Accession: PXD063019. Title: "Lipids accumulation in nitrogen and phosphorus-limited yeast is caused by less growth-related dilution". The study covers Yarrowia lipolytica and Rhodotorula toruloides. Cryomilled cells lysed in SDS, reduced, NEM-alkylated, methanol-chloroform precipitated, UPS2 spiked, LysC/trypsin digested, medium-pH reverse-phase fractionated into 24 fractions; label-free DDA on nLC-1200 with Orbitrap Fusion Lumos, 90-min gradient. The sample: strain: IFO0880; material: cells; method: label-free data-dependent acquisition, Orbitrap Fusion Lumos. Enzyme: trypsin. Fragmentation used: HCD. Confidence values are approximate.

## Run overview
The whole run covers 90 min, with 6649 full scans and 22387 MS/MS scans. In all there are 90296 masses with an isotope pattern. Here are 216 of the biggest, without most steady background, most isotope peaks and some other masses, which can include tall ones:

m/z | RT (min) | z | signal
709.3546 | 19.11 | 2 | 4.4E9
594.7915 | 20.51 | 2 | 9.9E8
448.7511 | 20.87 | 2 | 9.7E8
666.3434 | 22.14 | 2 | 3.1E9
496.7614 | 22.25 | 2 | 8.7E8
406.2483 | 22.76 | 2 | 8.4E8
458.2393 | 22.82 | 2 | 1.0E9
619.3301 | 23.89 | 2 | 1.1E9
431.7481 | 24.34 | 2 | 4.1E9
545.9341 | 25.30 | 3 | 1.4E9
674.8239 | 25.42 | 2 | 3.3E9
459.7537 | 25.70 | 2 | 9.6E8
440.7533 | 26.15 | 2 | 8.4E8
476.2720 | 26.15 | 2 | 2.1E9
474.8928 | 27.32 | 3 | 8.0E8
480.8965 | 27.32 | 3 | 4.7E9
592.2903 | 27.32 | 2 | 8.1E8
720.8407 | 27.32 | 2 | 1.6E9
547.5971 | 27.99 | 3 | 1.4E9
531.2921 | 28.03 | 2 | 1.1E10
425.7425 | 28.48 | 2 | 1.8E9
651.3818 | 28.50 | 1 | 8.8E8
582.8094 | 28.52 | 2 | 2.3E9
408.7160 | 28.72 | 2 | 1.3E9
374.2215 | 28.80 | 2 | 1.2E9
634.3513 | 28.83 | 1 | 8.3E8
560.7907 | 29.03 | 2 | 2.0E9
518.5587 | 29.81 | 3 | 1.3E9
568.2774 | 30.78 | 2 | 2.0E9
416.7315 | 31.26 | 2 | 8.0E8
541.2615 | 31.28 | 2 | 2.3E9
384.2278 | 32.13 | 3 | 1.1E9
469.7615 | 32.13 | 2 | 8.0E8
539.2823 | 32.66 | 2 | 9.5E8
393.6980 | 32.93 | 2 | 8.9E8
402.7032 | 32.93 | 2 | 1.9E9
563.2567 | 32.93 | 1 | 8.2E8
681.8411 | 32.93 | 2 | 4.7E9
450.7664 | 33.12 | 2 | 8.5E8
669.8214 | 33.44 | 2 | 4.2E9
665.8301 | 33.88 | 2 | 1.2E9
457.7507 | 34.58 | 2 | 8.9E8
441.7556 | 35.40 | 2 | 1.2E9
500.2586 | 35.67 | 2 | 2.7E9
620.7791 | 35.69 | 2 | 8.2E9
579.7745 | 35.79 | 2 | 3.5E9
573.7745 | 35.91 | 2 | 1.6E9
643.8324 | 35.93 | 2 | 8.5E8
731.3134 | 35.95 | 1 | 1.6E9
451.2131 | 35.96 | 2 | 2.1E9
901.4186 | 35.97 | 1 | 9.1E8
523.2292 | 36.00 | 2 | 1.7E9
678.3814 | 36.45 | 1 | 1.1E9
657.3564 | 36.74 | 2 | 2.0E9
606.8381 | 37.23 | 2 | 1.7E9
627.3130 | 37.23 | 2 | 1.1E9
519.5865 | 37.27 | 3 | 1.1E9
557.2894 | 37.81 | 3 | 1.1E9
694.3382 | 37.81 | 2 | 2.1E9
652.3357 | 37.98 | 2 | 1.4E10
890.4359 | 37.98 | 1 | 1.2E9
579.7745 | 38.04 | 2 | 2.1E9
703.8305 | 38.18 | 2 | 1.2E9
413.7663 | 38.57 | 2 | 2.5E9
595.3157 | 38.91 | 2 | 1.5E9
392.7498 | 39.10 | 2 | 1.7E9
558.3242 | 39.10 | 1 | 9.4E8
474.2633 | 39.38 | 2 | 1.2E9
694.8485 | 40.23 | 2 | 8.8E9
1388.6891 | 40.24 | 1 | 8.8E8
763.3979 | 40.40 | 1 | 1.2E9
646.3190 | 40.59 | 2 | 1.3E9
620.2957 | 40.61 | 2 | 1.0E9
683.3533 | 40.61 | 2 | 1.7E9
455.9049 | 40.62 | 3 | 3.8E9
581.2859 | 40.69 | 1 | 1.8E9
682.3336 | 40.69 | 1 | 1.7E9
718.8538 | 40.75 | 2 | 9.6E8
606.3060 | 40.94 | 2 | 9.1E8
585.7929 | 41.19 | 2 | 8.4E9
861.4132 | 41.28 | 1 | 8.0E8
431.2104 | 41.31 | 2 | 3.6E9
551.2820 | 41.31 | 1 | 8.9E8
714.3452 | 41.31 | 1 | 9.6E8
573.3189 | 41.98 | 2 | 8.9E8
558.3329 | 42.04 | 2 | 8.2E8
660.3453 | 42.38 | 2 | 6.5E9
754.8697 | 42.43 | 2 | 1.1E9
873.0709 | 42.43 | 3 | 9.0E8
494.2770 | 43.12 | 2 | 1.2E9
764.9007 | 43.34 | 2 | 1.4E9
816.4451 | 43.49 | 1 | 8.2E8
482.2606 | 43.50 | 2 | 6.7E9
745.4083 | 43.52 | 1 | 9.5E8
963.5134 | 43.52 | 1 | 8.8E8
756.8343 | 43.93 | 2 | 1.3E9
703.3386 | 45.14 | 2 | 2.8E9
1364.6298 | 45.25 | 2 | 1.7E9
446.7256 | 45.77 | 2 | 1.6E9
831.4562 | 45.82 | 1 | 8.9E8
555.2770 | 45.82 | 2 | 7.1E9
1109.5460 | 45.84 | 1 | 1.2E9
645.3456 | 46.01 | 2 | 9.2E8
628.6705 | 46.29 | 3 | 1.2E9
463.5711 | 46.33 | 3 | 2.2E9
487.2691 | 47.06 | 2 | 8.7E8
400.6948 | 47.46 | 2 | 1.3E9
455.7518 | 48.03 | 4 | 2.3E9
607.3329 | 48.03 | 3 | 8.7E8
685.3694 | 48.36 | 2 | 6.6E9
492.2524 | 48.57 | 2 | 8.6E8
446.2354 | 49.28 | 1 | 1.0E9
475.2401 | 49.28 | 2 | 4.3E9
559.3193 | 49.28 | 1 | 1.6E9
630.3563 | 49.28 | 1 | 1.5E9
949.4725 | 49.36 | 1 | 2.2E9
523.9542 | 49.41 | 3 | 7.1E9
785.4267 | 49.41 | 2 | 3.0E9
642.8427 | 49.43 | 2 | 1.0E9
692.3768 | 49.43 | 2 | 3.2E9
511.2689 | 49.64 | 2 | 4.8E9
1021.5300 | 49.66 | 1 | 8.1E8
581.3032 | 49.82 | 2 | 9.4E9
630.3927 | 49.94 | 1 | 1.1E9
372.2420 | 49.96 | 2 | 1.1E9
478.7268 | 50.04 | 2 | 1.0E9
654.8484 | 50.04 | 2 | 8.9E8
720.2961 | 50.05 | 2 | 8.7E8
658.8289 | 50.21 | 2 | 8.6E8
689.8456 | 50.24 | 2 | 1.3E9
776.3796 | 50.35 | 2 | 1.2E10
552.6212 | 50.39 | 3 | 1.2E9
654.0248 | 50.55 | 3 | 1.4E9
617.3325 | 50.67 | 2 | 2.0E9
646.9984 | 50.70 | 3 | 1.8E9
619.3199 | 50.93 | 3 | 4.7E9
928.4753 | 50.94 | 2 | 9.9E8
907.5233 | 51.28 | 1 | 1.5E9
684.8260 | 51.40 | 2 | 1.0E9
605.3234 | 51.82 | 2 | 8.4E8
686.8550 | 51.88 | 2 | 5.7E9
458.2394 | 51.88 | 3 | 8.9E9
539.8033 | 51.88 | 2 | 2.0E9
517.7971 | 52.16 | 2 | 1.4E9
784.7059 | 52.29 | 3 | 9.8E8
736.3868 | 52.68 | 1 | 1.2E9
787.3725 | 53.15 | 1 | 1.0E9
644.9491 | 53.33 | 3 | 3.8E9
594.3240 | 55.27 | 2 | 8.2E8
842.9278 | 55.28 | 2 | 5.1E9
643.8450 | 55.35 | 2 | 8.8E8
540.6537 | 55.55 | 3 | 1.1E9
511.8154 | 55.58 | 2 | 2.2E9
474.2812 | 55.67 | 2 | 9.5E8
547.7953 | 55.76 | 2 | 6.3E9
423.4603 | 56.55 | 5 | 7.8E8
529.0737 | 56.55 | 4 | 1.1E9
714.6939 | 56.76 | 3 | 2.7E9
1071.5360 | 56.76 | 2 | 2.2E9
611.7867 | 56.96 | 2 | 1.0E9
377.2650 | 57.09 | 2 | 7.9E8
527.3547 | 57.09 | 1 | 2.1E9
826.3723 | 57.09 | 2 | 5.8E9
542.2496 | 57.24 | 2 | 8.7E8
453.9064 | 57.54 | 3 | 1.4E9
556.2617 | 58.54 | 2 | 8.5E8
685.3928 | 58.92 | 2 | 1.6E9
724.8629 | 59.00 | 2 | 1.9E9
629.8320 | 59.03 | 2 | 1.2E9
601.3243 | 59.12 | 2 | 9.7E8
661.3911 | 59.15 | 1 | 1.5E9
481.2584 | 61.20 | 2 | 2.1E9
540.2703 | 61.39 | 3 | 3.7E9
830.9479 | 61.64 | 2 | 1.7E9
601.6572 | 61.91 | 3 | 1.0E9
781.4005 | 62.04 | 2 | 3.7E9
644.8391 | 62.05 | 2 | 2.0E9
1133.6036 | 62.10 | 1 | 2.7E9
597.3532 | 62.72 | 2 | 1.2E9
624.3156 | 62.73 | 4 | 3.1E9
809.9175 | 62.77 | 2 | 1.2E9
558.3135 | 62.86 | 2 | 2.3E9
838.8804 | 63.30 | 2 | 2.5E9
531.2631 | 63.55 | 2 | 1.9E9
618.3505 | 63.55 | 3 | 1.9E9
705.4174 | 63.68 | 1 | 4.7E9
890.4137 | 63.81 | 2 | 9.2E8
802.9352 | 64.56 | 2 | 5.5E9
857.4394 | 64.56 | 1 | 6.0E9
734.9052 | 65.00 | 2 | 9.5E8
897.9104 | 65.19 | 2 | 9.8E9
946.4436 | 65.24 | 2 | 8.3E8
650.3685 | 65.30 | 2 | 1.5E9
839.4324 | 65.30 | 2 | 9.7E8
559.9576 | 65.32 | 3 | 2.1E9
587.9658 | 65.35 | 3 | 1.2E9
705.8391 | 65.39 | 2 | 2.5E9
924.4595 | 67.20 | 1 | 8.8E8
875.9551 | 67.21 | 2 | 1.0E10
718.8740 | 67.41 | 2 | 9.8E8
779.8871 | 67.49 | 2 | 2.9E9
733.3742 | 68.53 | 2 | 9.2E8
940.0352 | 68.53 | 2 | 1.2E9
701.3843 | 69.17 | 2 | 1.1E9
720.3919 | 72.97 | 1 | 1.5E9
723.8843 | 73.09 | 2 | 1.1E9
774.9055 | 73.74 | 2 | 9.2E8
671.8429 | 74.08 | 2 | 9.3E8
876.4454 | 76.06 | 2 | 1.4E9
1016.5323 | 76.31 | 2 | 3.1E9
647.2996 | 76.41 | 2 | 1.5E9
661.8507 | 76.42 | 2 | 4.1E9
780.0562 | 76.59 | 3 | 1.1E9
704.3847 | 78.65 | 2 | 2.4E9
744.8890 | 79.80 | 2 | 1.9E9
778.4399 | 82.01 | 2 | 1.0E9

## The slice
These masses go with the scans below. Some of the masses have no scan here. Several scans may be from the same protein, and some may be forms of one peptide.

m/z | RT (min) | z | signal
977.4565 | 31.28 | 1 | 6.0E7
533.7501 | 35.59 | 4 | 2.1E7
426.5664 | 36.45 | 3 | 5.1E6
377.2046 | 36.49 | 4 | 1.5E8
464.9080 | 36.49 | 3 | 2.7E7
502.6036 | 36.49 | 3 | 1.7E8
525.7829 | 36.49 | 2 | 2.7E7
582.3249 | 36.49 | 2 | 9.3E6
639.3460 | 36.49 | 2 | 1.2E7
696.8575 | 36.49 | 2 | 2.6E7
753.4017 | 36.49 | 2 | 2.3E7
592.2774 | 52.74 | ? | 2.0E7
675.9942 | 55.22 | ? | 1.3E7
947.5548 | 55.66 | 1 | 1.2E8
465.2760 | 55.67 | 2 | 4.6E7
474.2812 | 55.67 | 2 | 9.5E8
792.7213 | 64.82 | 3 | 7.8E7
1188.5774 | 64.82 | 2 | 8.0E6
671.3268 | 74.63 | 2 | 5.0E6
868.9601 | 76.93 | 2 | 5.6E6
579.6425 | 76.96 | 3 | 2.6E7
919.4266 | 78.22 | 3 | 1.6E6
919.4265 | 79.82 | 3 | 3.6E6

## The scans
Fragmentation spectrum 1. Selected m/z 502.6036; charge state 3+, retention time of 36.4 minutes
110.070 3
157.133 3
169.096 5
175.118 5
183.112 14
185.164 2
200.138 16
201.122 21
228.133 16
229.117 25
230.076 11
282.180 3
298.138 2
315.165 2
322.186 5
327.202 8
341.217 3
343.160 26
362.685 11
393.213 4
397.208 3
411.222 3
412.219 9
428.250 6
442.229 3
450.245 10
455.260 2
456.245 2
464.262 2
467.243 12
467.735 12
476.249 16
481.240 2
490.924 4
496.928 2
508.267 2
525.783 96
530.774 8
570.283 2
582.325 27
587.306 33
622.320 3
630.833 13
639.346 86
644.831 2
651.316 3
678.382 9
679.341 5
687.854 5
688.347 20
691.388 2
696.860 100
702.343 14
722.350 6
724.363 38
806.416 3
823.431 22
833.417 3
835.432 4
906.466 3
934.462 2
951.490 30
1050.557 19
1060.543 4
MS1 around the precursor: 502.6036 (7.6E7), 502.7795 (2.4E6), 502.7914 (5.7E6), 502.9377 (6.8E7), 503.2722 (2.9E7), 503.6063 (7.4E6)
Matched peaks: 696.860 (y11++), 525.783 (y8++), 639.346 (y10++), 724.363 (y5), 587.306 (y4), 951.490 (y7), 582.325 (y9++), 343.160 (b3), 229.117 (b2), 823.431 (y6), 201.122 (a2), 688.347 (y11-NH3++), 1050.557 (y8), 228.133 (int. NI), 200.138 (int. NI-CO), 476.249 (y7++), 630.833 (y10-NH3++), 467.735 (y7-NH3++), 230.076 (int. DN), 362.685 (y5++), 450.245 (y3), 412.219 (y6++), 327.202 (int. NIV), 428.250 (a4), 687.854 (y11-H2O++), 322.186 (y2), 175.118 (y1), 442.229 (int. DNIV), 110.070 (immonium H), 341.217 (int. IVQ), 456.245 (b4), 464.262 (int. VQVH), 934.462 (y7-NH3), 570.283 (y4-NH3), 455.260 (int. NIVQ), 315.165 (a3), 496.928 (precursor-NH3+++)
Leading candidate: LDNIVQVHHQFR
Match probability: 99%
Source protein: Ammonium-dependent carbamoyl phosphate synthetase (RHTO0S_01e12508g, A0A061AEN9)

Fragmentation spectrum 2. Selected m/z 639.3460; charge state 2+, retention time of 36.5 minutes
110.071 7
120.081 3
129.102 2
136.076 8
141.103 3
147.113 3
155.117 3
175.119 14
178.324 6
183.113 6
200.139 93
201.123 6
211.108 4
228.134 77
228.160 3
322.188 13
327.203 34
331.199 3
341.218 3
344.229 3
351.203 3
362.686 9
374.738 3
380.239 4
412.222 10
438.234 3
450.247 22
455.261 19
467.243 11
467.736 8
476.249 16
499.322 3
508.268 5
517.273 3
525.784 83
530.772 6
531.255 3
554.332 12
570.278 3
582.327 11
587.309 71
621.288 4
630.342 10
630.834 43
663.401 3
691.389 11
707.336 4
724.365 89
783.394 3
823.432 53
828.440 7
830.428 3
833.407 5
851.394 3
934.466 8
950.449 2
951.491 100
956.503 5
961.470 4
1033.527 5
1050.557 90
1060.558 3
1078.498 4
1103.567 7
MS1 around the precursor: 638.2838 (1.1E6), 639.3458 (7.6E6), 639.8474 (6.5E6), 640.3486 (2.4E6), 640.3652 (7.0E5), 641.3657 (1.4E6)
Compared with scan 1, this peptide measures about 228.11 Da lighter. The two peak together, so the shorter may have broken off the longer in the ion source. The peaks in common include scan 1's y5++, y6, y6++, y7, y7++, y8, y8++ and y9++. Moved by the same mass: that scan's b4 to 228.134 (b2 here).
Matched peaks: 951.491 (y7), 200.139 (a2), 1050.557 (y8), 724.365 (y5), 525.784 (y8++), 228.134 (b2), 587.309 (y4), 823.432 (y6), 630.834 (precursor-NH3++), 327.203 (b3), 450.247 (y3), 455.261 (b4), 476.249 (y7++), 175.119 (y1), 322.188 (y2), 554.332 (b5), 691.389 (b6), 582.327 (y9++), 412.222 (y6++), 630.342 (precursor-H2O++), 362.686 (y5++), 467.736 (y7-NH3++), 934.466 (y7-NH3), 828.440 (b7), 110.071 (immonium H), 1103.567 (b9), 956.503 (b8), 1033.527 (y8-NH3), 211.108 (b2-NH3), 707.336 (y5-NH3), 517.273 (y8-NH3++), 570.278 (y4-NH3), 341.218 (int. IVQ), 120.081 (immonium F), 438.234 (b4-NH3)
Leading candidate: NIVQVHHQFR
Match probability: 99%
Source protein: Ammonium-dependent carbamoyl phosphate synthetase (RHTO0S_01e12508g, A0A061AEN9)

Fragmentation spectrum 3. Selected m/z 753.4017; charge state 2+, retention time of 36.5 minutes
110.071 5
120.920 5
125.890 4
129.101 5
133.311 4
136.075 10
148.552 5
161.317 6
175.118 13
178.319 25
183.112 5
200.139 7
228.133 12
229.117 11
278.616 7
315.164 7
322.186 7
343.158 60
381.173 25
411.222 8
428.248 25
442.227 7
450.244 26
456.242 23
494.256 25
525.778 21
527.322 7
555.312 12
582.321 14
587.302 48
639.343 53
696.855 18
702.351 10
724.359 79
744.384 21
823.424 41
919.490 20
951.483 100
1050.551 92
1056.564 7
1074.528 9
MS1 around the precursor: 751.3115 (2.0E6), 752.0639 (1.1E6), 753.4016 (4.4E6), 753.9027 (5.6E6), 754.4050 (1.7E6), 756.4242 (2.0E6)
Same neutral mass as scan 1, at another charge and at about the same time. The peaks in common include that scan's y5, y6, y7, y8, y8++, y9++, y10++ and y11++.
Matched peaks: 951.483 (y7), 1050.551 (y8), 724.359 (y5), 343.158 (b3), 639.343 (y10++), 587.302 (y4), 823.424 (y6), 450.244 (y3), 428.248 (a4), 456.242 (b4), 744.384 (precursor-H2O++), 525.778 (y8++), 919.490 (b8), 696.855 (y11++), 582.321 (y9++), 175.118 (y1), 228.133 (int. NI), 555.312 (b5), 229.117 (b2), 200.139 (int. NI-CO), 442.227 (int. DNIV), 315.164 (a3), 322.186 (y2), 110.071 (immonium H)
Leading candidate: LDNIVQVHHQFR
Match probability: 99%
Source protein: Ammonium-dependent carbamoyl phosphate synthetase (RHTO0S_01e12508g, A0A061AEN9)

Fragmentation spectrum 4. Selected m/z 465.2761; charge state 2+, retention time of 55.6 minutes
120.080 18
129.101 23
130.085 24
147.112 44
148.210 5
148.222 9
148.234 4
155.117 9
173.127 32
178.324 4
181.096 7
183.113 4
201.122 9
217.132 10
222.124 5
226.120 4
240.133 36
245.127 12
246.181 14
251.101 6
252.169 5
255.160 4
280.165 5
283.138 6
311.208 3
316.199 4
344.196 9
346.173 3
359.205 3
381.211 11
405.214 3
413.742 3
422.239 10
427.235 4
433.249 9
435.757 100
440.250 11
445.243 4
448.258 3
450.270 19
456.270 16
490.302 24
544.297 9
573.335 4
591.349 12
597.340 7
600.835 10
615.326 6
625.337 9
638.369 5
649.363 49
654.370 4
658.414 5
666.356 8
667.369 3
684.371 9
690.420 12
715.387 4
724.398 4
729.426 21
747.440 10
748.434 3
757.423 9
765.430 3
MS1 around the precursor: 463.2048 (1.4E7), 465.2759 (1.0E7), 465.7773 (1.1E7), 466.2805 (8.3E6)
Matched peaks: 147.112 (y1), 240.133 (b3), 130.085 (y1-NH3), 490.302 (y4), 129.101 (y1-H2O), 729.426 (y7-H2O), 120.080 (immonium F), 456.270 (precursor-H2O++), 246.181 (y2), 591.349 (y5), 690.420 (y6), 440.250 (b5), 747.440 (y7), 422.239 (b5-H2O), 155.117 (a2), 344.196 (int. PFV), 684.371 (b7), 666.356 (b7-H2O), 222.124 (b3-H2O), 573.335 (y5-H2O), 183.113 (b2), 445.243 (int. VTPF), 346.173 (int. TPF), 765.430 (b8-H2O)
Leading candidate: S[Dehydrated]LGVTPFVK
Match probability: 75%
Source protein: Ammonium-dependent carbamoyl phosphate synthetase (RHTO0S_01e12508g, A0A061AEN9), if the peptide is right

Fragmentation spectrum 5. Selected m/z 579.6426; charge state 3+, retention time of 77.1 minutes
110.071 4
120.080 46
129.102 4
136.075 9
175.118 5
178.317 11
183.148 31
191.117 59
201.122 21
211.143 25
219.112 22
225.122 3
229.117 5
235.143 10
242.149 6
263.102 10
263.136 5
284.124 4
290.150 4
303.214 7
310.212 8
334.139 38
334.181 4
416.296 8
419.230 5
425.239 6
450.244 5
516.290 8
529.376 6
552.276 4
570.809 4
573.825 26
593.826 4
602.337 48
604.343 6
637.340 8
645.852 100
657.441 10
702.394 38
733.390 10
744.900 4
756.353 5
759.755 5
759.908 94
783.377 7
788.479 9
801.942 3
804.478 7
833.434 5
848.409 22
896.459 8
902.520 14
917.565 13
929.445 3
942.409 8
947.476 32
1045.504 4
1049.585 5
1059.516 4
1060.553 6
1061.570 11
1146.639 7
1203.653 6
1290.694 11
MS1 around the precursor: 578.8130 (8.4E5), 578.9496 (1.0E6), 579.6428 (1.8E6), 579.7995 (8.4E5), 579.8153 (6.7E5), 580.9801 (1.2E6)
Matched peaks: 645.852 (y11++), 759.908 (y13++), 191.117 (a2), 602.337 (y10++), 120.080 (immonium F), 702.394 (y12++), 334.139 (b3), 573.825 (y9++), 219.112 (b2), 201.122 (int. IS), 902.520 (y7), 1290.694 (y11), 263.102 (int. FD), 657.441 (y5), 788.479 (y6), 416.296 (y3), 637.340 (y11-NH3++), 303.214 (y2), 1146.639 (y9), 529.376 (y4), 1203.653 (y10), 242.149 (int. QI), 833.434 (y14++), 229.117 (int. DI), 1049.585 (y8), 129.102 (y1-H2O), 593.826 (y10-NH3++)
Leading candidate: AFDISGPFNMQIIRK
Match probability: 99%
Source protein: Ammonium-dependent carbamoyl phosphate synthetase (RHTO0S_01e12508g, A0A061AEN9)

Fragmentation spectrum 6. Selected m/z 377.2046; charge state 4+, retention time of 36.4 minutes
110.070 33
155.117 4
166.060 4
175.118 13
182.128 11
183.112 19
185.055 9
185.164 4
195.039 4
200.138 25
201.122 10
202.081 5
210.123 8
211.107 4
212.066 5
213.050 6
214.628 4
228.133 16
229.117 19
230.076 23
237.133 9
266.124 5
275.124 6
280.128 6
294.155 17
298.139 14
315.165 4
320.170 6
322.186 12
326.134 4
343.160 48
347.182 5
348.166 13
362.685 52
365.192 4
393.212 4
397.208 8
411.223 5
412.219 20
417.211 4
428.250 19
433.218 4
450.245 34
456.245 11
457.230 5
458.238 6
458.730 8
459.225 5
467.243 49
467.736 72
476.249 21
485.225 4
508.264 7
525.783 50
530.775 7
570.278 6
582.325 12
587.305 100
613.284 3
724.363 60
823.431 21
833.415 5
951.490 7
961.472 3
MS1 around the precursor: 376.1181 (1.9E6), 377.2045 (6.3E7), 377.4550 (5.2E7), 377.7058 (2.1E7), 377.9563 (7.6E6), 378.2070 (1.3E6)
The same neutral mass as scan 1, in a different charge state and at about the same time. Recurring here: that scan's y5, y5++, y6, y6++, y7, y7++, y8++ and y9++.
Matched peaks: 587.305 (y4), 467.736 (y7-NH3++), 724.363 (y5), 362.685 (y5++), 525.783 (y8++), 343.160 (b3), 450.245 (y3), 110.070 (immonium H), 200.138 (int. NI-CO), 230.076 (int. DN), 476.249 (y7++), 823.431 (y6), 412.219 (y6++), 428.250 (a4), 229.117 (b2), 294.155 (y4++), 228.133 (int. NI), 175.118 (y1), 322.186 (y2), 582.325 (y9++), 456.245 (b4), 201.122 (a2), 237.133 (int. VH), 951.490 (y7), 570.278 (y4-NH3), 275.124 (int. HH), 266.124 (int. HQ), 202.081 (int. DN-CO), 365.192 (int. QVH), 211.107 (b2-H2O), 315.165 (a3), 433.218 (y3-NH3), 326.134 (b3-NH3)
Leading candidate: LDNIVQVHHQFR
Match probability: 99%
Source protein: Ammonium-dependent carbamoyl phosphate synthetase (RHTO0S_01e12508g, A0A061AEN9)

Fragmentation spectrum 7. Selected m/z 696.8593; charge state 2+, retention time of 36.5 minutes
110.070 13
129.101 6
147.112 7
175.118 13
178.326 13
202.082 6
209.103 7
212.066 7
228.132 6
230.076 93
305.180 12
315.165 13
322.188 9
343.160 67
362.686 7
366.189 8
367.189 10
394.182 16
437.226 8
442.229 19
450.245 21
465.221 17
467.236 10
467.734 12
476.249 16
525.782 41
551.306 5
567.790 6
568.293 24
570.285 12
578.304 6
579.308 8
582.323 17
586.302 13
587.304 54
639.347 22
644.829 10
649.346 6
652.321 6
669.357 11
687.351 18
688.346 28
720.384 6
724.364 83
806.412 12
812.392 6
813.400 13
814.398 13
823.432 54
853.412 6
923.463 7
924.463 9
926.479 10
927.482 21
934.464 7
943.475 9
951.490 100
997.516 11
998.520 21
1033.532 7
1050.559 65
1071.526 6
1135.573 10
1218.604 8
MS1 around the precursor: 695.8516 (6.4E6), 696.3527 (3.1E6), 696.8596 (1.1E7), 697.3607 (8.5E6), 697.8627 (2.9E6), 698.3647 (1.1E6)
Compared with scan 3, the neutral mass is about 113.08 Da lighter. Recurring here: that scan's y4, y5, y6, y7, y8, y8++, y9++ and y10++. Moved by the same mass: scan 3's b3 to 230.076 (b2 here), b4 to 343.160 (b3 here), b5 to 442.229 (b4 here), b8 to 806.412 (b7 here).
Matched peaks: 951.490 (y7), 230.076 (b2), 724.364 (y5), 343.160 (b3), 1050.559 (y8), 823.432 (y6), 587.304 (y4), 525.782 (y8++), 688.346 (precursor-NH3++), 639.347 (y10++), 450.245 (y3), 442.229 (b4), 582.323 (y9++), 476.249 (y7++), 175.118 (y1), 110.070 (immonium H), 315.165 (a3), 467.734 (y7-NH3++), 570.285 (b5), 806.412 (b7), 669.357 (b6), 322.188 (y2), 943.475 (b8), 1218.604 (b10), 362.686 (y5++), 934.464 (y7-NH3), 212.066 (b2-H2O), 1033.532 (y8-NH3), 228.132 (int. NI), 202.082 (a2), 1071.526 (b9)
Leading candidate: DNIVQVHHQFR
Match probability: 99%
Source protein: Ammonium-dependent carbamoyl phosphate synthetase (RHTO0S_01e12508g, A0A061AEN9)

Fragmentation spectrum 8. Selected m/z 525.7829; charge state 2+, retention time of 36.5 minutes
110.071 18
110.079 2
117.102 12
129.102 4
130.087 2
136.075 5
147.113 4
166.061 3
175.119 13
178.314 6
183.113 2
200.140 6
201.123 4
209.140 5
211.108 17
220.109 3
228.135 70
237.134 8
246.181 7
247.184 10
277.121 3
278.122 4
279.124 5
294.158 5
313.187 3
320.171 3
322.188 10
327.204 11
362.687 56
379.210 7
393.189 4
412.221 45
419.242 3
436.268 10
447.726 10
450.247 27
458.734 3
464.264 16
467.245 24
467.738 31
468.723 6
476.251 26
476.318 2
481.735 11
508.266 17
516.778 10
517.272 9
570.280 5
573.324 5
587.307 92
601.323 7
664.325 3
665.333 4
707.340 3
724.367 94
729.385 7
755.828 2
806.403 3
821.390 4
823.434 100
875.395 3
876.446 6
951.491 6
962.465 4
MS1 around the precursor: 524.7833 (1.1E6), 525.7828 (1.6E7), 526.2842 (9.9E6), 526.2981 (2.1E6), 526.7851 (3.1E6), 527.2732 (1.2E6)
Compared with scan 2, this peptide measures about 227.13 Da lighter. The two peak together, so the shorter may have broken off the longer in the ion source. The peaks in common include scan 2's y3, y4, y5, y5++, y6, y6++, y7 and y7++. Shifted by that mass: that scan's b4 to 228.135 (b2 here), b5 to 327.204 (b3 here), b6 to 464.264 (b4 here), b7 to 601.323 (b5 here), b8 to 729.385 (b6 here).
Matched peaks: 823.434 (y6), 724.367 (y5), 587.307 (y4), 228.135 (b2), 362.687 (y5++), 412.221 (y6++), 467.738 (y7-NH3++), 450.247 (y3), 476.251 (y7++), 110.071 (immonium H), 211.108 (b2-NH3), 464.264 (b4), 175.119 (y1), 327.204 (b3), 322.188 (y2), 516.778 (precursor-H2O++), 436.268 (a4), 517.272 (precursor-NH3++), 237.134 (int. VH), 601.323 (b5), 729.385 (b6), 951.491 (y7), 200.140 (a2), 876.446 (b7), 573.324 (a5), 294.158 (y4++), 209.140 (int. VH-CO), 570.280 (y4-NH3), 806.403 (y6-NH3), 707.340 (y5-NH3)
Leading candidate: VQVHHQFR
Match probability: 99%
Source protein: Ammonium-dependent carbamoyl phosphate synthetase (RHTO0S_01e12508g, A0A061AEN9)

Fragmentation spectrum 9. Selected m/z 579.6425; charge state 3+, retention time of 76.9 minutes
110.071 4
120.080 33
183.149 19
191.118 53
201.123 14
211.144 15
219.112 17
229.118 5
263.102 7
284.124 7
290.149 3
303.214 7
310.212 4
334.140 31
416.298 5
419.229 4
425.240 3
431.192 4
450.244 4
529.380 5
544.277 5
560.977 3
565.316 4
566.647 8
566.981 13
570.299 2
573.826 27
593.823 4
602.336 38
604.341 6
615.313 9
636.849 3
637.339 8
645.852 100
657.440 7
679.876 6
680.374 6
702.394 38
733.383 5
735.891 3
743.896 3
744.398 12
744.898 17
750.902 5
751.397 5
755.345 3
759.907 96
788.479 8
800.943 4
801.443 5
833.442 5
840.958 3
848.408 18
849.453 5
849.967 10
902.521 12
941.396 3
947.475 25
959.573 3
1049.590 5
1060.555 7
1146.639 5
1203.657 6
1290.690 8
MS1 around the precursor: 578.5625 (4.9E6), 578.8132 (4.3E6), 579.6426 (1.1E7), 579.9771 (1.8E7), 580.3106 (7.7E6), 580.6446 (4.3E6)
The same precursor as scan 5 and at about the same time. Shared peaks include that scan's y9++, y10, y10++, y11, y11++, y12++, y13++ and y14++.
Matched peaks: 645.852 (y11++), 759.907 (y13++), 191.118 (a2), 602.336 (y10++), 702.394 (y12++), 120.080 (immonium F), 334.140 (b3), 573.826 (y9++), 219.112 (b2), 201.123 (int. IS), 902.521 (y7), 788.479 (y6), 1290.690 (y11), 637.339 (y11-NH3++), 657.440 (y5), 263.102 (int. FD), 303.214 (y2), 1203.657 (y10), 1146.639 (y9), 1049.590 (y8), 751.397 (y13-NH3++), 529.380 (y4), 750.902 (y13-H2O++), 416.298 (y3), 833.442 (y14++), 229.118 (int. DI), 593.823 (y10-NH3++), 565.316 (y9-NH3++), 636.849 (y11-H2O++)
Leading candidate: AFDISGPFNMQIIRK
Match probability: 99%
Source protein: Ammonium-dependent carbamoyl phosphate synthetase (RHTO0S_01e12508g, A0A061AEN9)

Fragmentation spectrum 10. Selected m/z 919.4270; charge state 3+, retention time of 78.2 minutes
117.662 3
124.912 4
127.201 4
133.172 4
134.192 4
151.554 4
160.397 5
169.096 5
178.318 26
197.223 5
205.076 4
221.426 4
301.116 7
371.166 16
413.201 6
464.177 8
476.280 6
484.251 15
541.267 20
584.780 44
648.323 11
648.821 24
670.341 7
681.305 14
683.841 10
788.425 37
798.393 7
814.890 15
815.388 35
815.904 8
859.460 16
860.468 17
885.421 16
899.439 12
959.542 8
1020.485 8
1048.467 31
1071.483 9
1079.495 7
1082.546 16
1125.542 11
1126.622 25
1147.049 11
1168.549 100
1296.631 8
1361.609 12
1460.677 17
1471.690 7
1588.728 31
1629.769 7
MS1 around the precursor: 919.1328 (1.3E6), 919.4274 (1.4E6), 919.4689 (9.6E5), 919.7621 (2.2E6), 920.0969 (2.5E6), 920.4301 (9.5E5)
Matched peaks: 1168.549 (y10), 584.780 (y10++), 1588.728 (b14), 1048.467 (b9), 648.821 (y11++), 1460.677 (b13), 1082.546 (y19++), 371.166 (y4), 885.421 (y8), 484.251 (y5), 681.305 (b12++), 1361.609 (b12), 1147.049 (y20++), 1071.483 (y9), 1296.631 (y11), 464.177 (b4), 301.116 (b3), 798.393 (y7), 670.341 (y6)
Leading candidate: AN[Deamidated]NYEEGRIPSEVQPWSQWIGSHA
Match probability: 65%
Runners-up: ANN[Deamidated]YEEGRIPSEVQPWSQWIGSHA (confidence 30%)
Source protein: Ammonium-dependent carbamoyl phosphate synthetase (RHTO0S_01e12508g, A0A061AEN9)

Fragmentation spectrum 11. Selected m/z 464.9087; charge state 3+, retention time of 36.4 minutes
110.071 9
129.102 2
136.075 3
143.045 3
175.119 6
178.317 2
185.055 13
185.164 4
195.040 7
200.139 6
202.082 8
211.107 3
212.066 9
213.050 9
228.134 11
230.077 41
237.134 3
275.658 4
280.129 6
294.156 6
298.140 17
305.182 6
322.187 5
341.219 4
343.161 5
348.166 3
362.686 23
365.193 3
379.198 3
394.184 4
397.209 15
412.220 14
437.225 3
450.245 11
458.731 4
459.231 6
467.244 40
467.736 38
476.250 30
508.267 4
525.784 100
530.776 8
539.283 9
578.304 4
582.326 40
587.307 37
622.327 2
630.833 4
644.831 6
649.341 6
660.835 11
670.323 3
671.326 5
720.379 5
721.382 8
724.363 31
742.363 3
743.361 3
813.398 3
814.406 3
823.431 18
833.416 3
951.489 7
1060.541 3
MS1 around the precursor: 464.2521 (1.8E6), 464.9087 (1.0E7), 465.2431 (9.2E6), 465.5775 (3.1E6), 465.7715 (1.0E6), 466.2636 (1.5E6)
Same neutral mass as scan 7, in a different charge state and at about the same time. Shared peaks include scan 7's y4, y5, y5++, y6, y7, y7++, y8++ and y9++.
Matched peaks: 525.784 (y8++), 230.077 (b2), 582.326 (y9++), 467.736 (y7-NH3++), 587.307 (y4), 724.363 (y5), 476.250 (y7++), 362.686 (y5++), 823.431 (y6), 412.220 (y6++), 228.134 (int. NI), 450.245 (y3), 212.066 (b2-H2O), 110.071 (immonium H), 213.050 (b2-NH3), 202.082 (a2), 951.489 (y7), 294.156 (y4++), 200.139 (int. NI-CO), 175.119 (y1), 459.231 (precursor-NH3+++), 322.187 (y2), 343.161 (b3), 341.219 (int. IVQ), 630.833 (y10-NH3++), 237.134 (int. VH), 365.193 (int. QVH)
Leading candidate: DNIVQVHHQFR
Match probability: 99%
Source protein: Ammonium-dependent carbamoyl phosphate synthetase (RHTO0S_01e12508g, A0A061AEN9)

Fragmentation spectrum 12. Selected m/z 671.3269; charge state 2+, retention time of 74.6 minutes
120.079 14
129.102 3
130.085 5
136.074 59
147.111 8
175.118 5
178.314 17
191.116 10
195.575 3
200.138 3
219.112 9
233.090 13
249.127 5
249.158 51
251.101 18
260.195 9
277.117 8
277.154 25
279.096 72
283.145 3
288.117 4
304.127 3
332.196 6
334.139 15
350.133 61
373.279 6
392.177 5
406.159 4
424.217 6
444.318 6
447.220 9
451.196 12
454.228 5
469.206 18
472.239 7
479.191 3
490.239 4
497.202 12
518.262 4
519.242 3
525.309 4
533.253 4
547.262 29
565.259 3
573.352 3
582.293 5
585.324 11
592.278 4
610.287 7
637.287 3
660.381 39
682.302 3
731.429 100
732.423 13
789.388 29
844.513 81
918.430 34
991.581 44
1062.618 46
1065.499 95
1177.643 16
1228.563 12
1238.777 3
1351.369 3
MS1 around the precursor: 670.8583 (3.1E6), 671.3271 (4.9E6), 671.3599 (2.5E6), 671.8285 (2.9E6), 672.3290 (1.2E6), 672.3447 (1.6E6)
Matched peaks: 1065.499 (y8), 136.074 (immonium Y), 249.158 (a2), 918.430 (y7), 789.388 (y6), 547.262 (y4), 277.154 (b2), 120.079 (immonium F), 1228.563 (y9), 424.217 (b3), 175.118 (y1), 490.239 (y3), 406.159 (int. FEE), 533.253 (y8++), 519.242 (int. FEEL), 682.302 (b5)
Leading candidate: LYFEELGWER
Match probability: 99%
Source protein: Ammonium-dependent carbamoyl phosphate synthetase (RHTO0S_01e12508g, A0A061AEN9)

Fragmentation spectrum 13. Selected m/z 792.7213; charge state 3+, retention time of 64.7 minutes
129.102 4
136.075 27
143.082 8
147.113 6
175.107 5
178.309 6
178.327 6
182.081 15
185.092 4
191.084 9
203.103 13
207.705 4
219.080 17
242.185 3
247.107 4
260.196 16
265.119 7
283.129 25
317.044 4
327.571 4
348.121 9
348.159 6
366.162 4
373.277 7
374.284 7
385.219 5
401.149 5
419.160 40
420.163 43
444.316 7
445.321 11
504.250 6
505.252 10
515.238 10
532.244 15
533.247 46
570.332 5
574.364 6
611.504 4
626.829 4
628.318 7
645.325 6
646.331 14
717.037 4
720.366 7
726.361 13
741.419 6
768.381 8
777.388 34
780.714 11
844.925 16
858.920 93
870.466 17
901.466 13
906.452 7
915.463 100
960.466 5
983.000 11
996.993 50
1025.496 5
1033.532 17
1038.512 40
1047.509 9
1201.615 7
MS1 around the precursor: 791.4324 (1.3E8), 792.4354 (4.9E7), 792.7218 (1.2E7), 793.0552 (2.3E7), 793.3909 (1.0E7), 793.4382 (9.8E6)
Matched peaks: 915.463 (b16++), 858.920 (b15++), 996.993 (b17++), 1038.512 (b18-H2O++), 777.388 (b14++), 136.075 (immonium Y), 283.129 (y2), 870.466 (b8), 1033.532 (b9), 182.081 (y1), 203.103 (int. TT), 1047.509 (b18++), 143.082 (int. AA), 768.381 (b14-H2O++), 265.119 (y2-H2O), 1201.615 (b11), 720.366 (b13++), 906.452 (b16-H2O++), 741.419 (b7), 175.107 (int. TT-CO), 385.219 (b3), 185.092 (int. TT-H2O), 366.162 (y3-H2O)
Leading candidate: RIDTLAAEYPAHTNYLYTTY
Match probability: 99%
Source protein: Ammonium-dependent carbamoyl phosphate synthetase (RHTO0S_01e12508g, A0A061AEN9)

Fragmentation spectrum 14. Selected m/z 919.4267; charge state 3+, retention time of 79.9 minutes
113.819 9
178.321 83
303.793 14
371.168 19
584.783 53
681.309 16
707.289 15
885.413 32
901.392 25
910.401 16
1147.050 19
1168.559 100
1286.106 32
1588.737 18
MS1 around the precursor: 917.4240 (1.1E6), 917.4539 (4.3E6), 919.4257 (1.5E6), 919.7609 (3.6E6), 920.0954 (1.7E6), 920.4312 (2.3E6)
Matched peaks: 1168.559 (y10), 584.783 (y10++), 1286.106 (y22++), 885.413 (y8), 1147.050 (y20++), 371.168 (y4), 1588.737 (b14), 681.309 (b12++)
Leading candidate: ANN[Deamidated]YEEGRIPSEVQPWSQWIGSHA
Match probability: 60%
Runners-up: AN[Deamidated]NYEEGRIPSEVQPWSQWIGSHA (confidence 20%)
Source protein: Ammonium-dependent carbamoyl phosphate synthetase (RHTO0S_01e12508g, A0A061AEN9)

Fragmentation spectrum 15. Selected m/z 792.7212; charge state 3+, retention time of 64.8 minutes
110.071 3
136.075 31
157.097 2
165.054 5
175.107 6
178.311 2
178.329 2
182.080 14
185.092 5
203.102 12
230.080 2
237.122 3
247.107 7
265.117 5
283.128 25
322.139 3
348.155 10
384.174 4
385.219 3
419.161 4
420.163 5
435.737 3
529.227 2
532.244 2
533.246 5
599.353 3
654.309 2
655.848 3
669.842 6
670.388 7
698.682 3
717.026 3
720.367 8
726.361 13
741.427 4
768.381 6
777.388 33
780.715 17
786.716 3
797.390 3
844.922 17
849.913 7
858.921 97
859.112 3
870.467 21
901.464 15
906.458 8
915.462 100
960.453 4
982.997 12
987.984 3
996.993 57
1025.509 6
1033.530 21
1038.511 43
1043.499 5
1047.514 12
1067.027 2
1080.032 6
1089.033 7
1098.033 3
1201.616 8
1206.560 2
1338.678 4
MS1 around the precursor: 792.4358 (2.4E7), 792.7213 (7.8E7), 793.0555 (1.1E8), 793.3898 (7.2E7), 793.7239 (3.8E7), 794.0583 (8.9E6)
The same precursor as scan 13 and at about the same time. Recurring here: that scan's b13++, b14++, b15++, b16++, b17++, b18++, y1 and y2.
Matched peaks: 915.462 (b16++), 858.921 (b15++), 996.993 (b17++), 1038.511 (b18-H2O++), 777.388 (b14++), 136.075 (immonium Y), 283.128 (y2), 870.467 (b8), 1033.530 (b9), 182.080 (y1), 1047.514 (b18++), 203.102 (int. TT), 906.458 (b16-H2O++), 720.367 (b13++), 1201.616 (b11), 849.913 (b15-H2O++), 670.388 (b6), 1089.033 (b19-H2O++), 768.381 (b14-H2O++), 175.107 (int. TT-CO), 669.842 (b12++), 265.117 (y2-H2O), 185.092 (int. TT-H2O), 384.174 (y3), 741.427 (b7), 1338.678 (b12), 385.219 (b3), 435.737 (b8++), 599.353 (b5), 786.716 (precursor-H2O+++), 1098.033 (b19++), 987.984 (b17-H2O++), 110.071 (immonium H), 529.227 (y4-H2O)
Leading candidate: RIDTLAAEYPAHTNYLYTTY
Match probability: 99%
Source protein: Ammonium-dependent carbamoyl phosphate synthetase (RHTO0S_01e12508g, A0A061AEN9)

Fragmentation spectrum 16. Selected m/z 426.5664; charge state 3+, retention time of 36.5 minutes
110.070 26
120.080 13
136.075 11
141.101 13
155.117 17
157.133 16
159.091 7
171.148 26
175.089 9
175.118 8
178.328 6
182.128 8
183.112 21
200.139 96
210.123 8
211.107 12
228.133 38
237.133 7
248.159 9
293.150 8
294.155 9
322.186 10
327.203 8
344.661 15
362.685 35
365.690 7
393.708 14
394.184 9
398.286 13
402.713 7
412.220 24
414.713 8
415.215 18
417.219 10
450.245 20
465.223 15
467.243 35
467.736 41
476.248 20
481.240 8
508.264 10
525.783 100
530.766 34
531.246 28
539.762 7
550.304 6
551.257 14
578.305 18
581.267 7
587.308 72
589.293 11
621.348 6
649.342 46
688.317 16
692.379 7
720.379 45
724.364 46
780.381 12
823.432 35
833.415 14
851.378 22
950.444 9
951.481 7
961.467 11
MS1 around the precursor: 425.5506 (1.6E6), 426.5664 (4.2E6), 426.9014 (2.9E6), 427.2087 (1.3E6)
The same neutral mass as scan 2, in a different charge state and at about the same time. Recurring here: that scan's y4, y5, y5++, y6, y6++, y7, y7++ and y8++.
Matched peaks: 525.783 (y8++), 200.139 (a2), 587.308 (y4), 724.364 (y5), 467.736 (y7-NH3++), 228.133 (b2), 362.685 (y5++), 823.432 (y6), 110.070 (immonium H), 412.220 (y6++), 476.248 (y7++), 450.245 (y3), 120.080 (immonium F), 211.107 (b2-NH3), 322.186 (y2), 294.155 (y4++), 210.123 (b2-H2O), 175.118 (y1), 327.203 (b3), 951.481 (y7), 237.133 (int. VH)
Leading candidate: NIVQVHHQFR
Match probability: 99%
Source protein: Ammonium-dependent carbamoyl phosphate synthetase (RHTO0S_01e12508g, A0A061AEN9)

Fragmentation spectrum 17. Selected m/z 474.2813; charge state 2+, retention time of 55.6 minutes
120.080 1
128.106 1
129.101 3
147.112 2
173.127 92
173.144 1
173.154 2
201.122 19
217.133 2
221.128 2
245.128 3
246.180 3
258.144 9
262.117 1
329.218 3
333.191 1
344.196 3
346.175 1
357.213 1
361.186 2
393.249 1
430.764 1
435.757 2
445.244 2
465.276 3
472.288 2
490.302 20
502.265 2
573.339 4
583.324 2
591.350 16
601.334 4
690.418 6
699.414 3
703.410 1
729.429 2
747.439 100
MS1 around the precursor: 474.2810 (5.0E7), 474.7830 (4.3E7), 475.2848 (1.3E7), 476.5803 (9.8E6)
Matched peaks: 747.439 (y7), 173.127 (a2), 490.302 (y4), 201.122 (b2), 591.350 (y5), 258.144 (b3), 690.418 (y6), 573.339 (y5-H2O), 465.276 (precursor-H2O++), 344.196 (int. PFV), 129.101 (y1-H2O), 329.218 (a4), 245.128 (int. PF), 246.180 (y2), 147.112 (y1), 729.429 (y7-H2O), 472.288 (y4-H2O), 445.244 (int. VTPF), 217.133 (int. PF-CO), 393.249 (y3), 120.080 (immonium F), 346.175 (int. TPF), 430.764 (y8++), 357.213 (b4)
Leading candidate: SLGVTPFVK
Match probability: 99%
Source protein: Ammonium-dependent carbamoyl phosphate synthetase (RHTO0S_01e12508g, A0A061AEN9)

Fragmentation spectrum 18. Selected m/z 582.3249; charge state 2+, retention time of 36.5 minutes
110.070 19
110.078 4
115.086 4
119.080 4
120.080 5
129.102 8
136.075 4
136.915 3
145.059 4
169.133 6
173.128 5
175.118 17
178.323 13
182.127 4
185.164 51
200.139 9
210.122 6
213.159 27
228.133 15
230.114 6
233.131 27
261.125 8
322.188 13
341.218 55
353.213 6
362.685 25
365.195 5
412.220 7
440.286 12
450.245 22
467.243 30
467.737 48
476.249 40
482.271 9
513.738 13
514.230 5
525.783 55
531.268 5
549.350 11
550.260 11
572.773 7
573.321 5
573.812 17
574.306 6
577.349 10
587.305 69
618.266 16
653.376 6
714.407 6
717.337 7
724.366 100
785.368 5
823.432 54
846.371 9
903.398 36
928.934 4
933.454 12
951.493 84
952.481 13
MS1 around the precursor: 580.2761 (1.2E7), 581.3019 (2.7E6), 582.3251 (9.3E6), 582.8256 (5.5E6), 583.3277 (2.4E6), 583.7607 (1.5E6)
Relative to scan 8, this peptide measures about 113.08 Da heavier. The two peak together, so the shorter may have broken off the longer in the ion source. The peaks in common include scan 8's y3, y4, y5, y5++, y6, y6++, y7 and y7++. Moved by the same mass: that scan's b2 to 341.218 (b3 here), b3 to 440.286 (b4 here), b4 to 577.349 (b5 here), b5 to 714.407 (b6 here).
Matched peaks: 724.366 (y5), 951.493 (y7), 587.305 (y4), 341.218 (b3), 525.783 (y8++), 823.432 (y6), 185.164 (a2), 467.737 (y7-NH3++), 476.249 (y7++), 213.159 (b2), 362.685 (y5++), 450.245 (y3), 110.070 (immonium H), 175.118 (y1), 573.812 (precursor-NH3++), 228.133 (int. VQ), 322.188 (y2), 440.286 (b4), 549.350 (a5), 577.349 (b5), 200.139 (int. VQ-CO), 412.220 (y6++), 714.407 (b6), 573.321 (precursor-H2O++), 120.080 (immonium F), 365.195 (int. QVH)
Leading candidate: IVQVHHQFR
Match probability: 99%
Source protein: Ammonium-dependent carbamoyl phosphate synthetase (RHTO0S_01e12508g, A0A061AEN9)

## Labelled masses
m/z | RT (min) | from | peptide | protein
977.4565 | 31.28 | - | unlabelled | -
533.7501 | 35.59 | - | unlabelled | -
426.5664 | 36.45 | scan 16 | NIVQVHHQFR | Ammonium-dependent carbamoyl phosphate synthetase (A0A061AEN9)
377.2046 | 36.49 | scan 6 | LDNIVQVHHQFR | Ammonium-dependent carbamoyl phosphate synthetase (A0A061AEN9)
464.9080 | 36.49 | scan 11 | DNIVQVHHQFR | Ammonium-dependent carbamoyl phosphate synthetase (A0A061AEN9)
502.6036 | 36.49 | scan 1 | LDNIVQVHHQFR | Ammonium-dependent carbamoyl phosphate synthetase (A0A061AEN9)
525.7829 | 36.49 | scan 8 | VQVHHQFR | Ammonium-dependent carbamoyl phosphate synthetase (A0A061AEN9)
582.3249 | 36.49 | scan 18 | IVQVHHQFR | Ammonium-dependent carbamoyl phosphate synthetase (A0A061AEN9)
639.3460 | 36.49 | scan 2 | NIVQVHHQFR | Ammonium-dependent carbamoyl phosphate synthetase (A0A061AEN9)
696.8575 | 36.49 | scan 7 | DNIVQVHHQFR | Ammonium-dependent carbamoyl phosphate synthetase (A0A061AEN9)
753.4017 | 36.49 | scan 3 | LDNIVQVHHQFR | Ammonium-dependent carbamoyl phosphate synthetase (A0A061AEN9)
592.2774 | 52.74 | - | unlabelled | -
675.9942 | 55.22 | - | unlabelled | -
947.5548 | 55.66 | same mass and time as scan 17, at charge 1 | SLGVTPFVK | Ammonium-dependent carbamoyl phosphate synthetase (A0A061AEN9)
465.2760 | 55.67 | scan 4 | S[Dehydrated]LGVTPFVK (uncertain) | Ammonium-dependent carbamoyl phosphate synthetase (A0A061AEN9), if the peptide is right
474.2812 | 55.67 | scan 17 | SLGVTPFVK | Ammonium-dependent carbamoyl phosphate synthetase (A0A061AEN9)
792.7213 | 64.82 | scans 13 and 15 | RIDTLAAEYPAHTNYLYTTY | Ammonium-dependent carbamoyl phosphate synthetase (A0A061AEN9)
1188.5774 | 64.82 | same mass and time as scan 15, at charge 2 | RIDTLAAEYPAHTNYLYTTY | Ammonium-dependent carbamoyl phosphate synthetase (A0A061AEN9)
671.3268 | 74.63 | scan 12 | LYFEELGWER | Ammonium-dependent carbamoyl phosphate synthetase (A0A061AEN9)
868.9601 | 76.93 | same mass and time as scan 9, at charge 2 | AFDISGPFNMQIIRK | Ammonium-dependent carbamoyl phosphate synthetase (A0A061AEN9)
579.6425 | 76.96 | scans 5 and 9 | AFDISGPFNMQIIRK | Ammonium-dependent carbamoyl phosphate synthetase (A0A061AEN9)
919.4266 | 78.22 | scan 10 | AN[Deamidated]NYEEGRIPSEVQPWSQWIGSHA (site uncertain) | Ammonium-dependent carbamoyl phosphate synthetase (A0A061AEN9)
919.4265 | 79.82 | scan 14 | ANN[Deamidated]YEEGRIPSEVQPWSQWIGSHA (site uncertain) | Ammonium-dependent carbamoyl phosphate synthetase (A0A061AEN9)

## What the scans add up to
- Scans 1, 2, 3, 5, 6, 7, 8, 9, 10, 11, 12, 13, 14, 15, 16, 17 and 18: 10 peptides of Ammonium-dependent carbamoyl phosphate synthetase (RHTO0S_01e12508g, A0A061AEN9). These scans cover residues 541-552, 601-629, 697-706, 900-914 and 1157-1180 of its 1180 residues. Scan 4 may belong here too.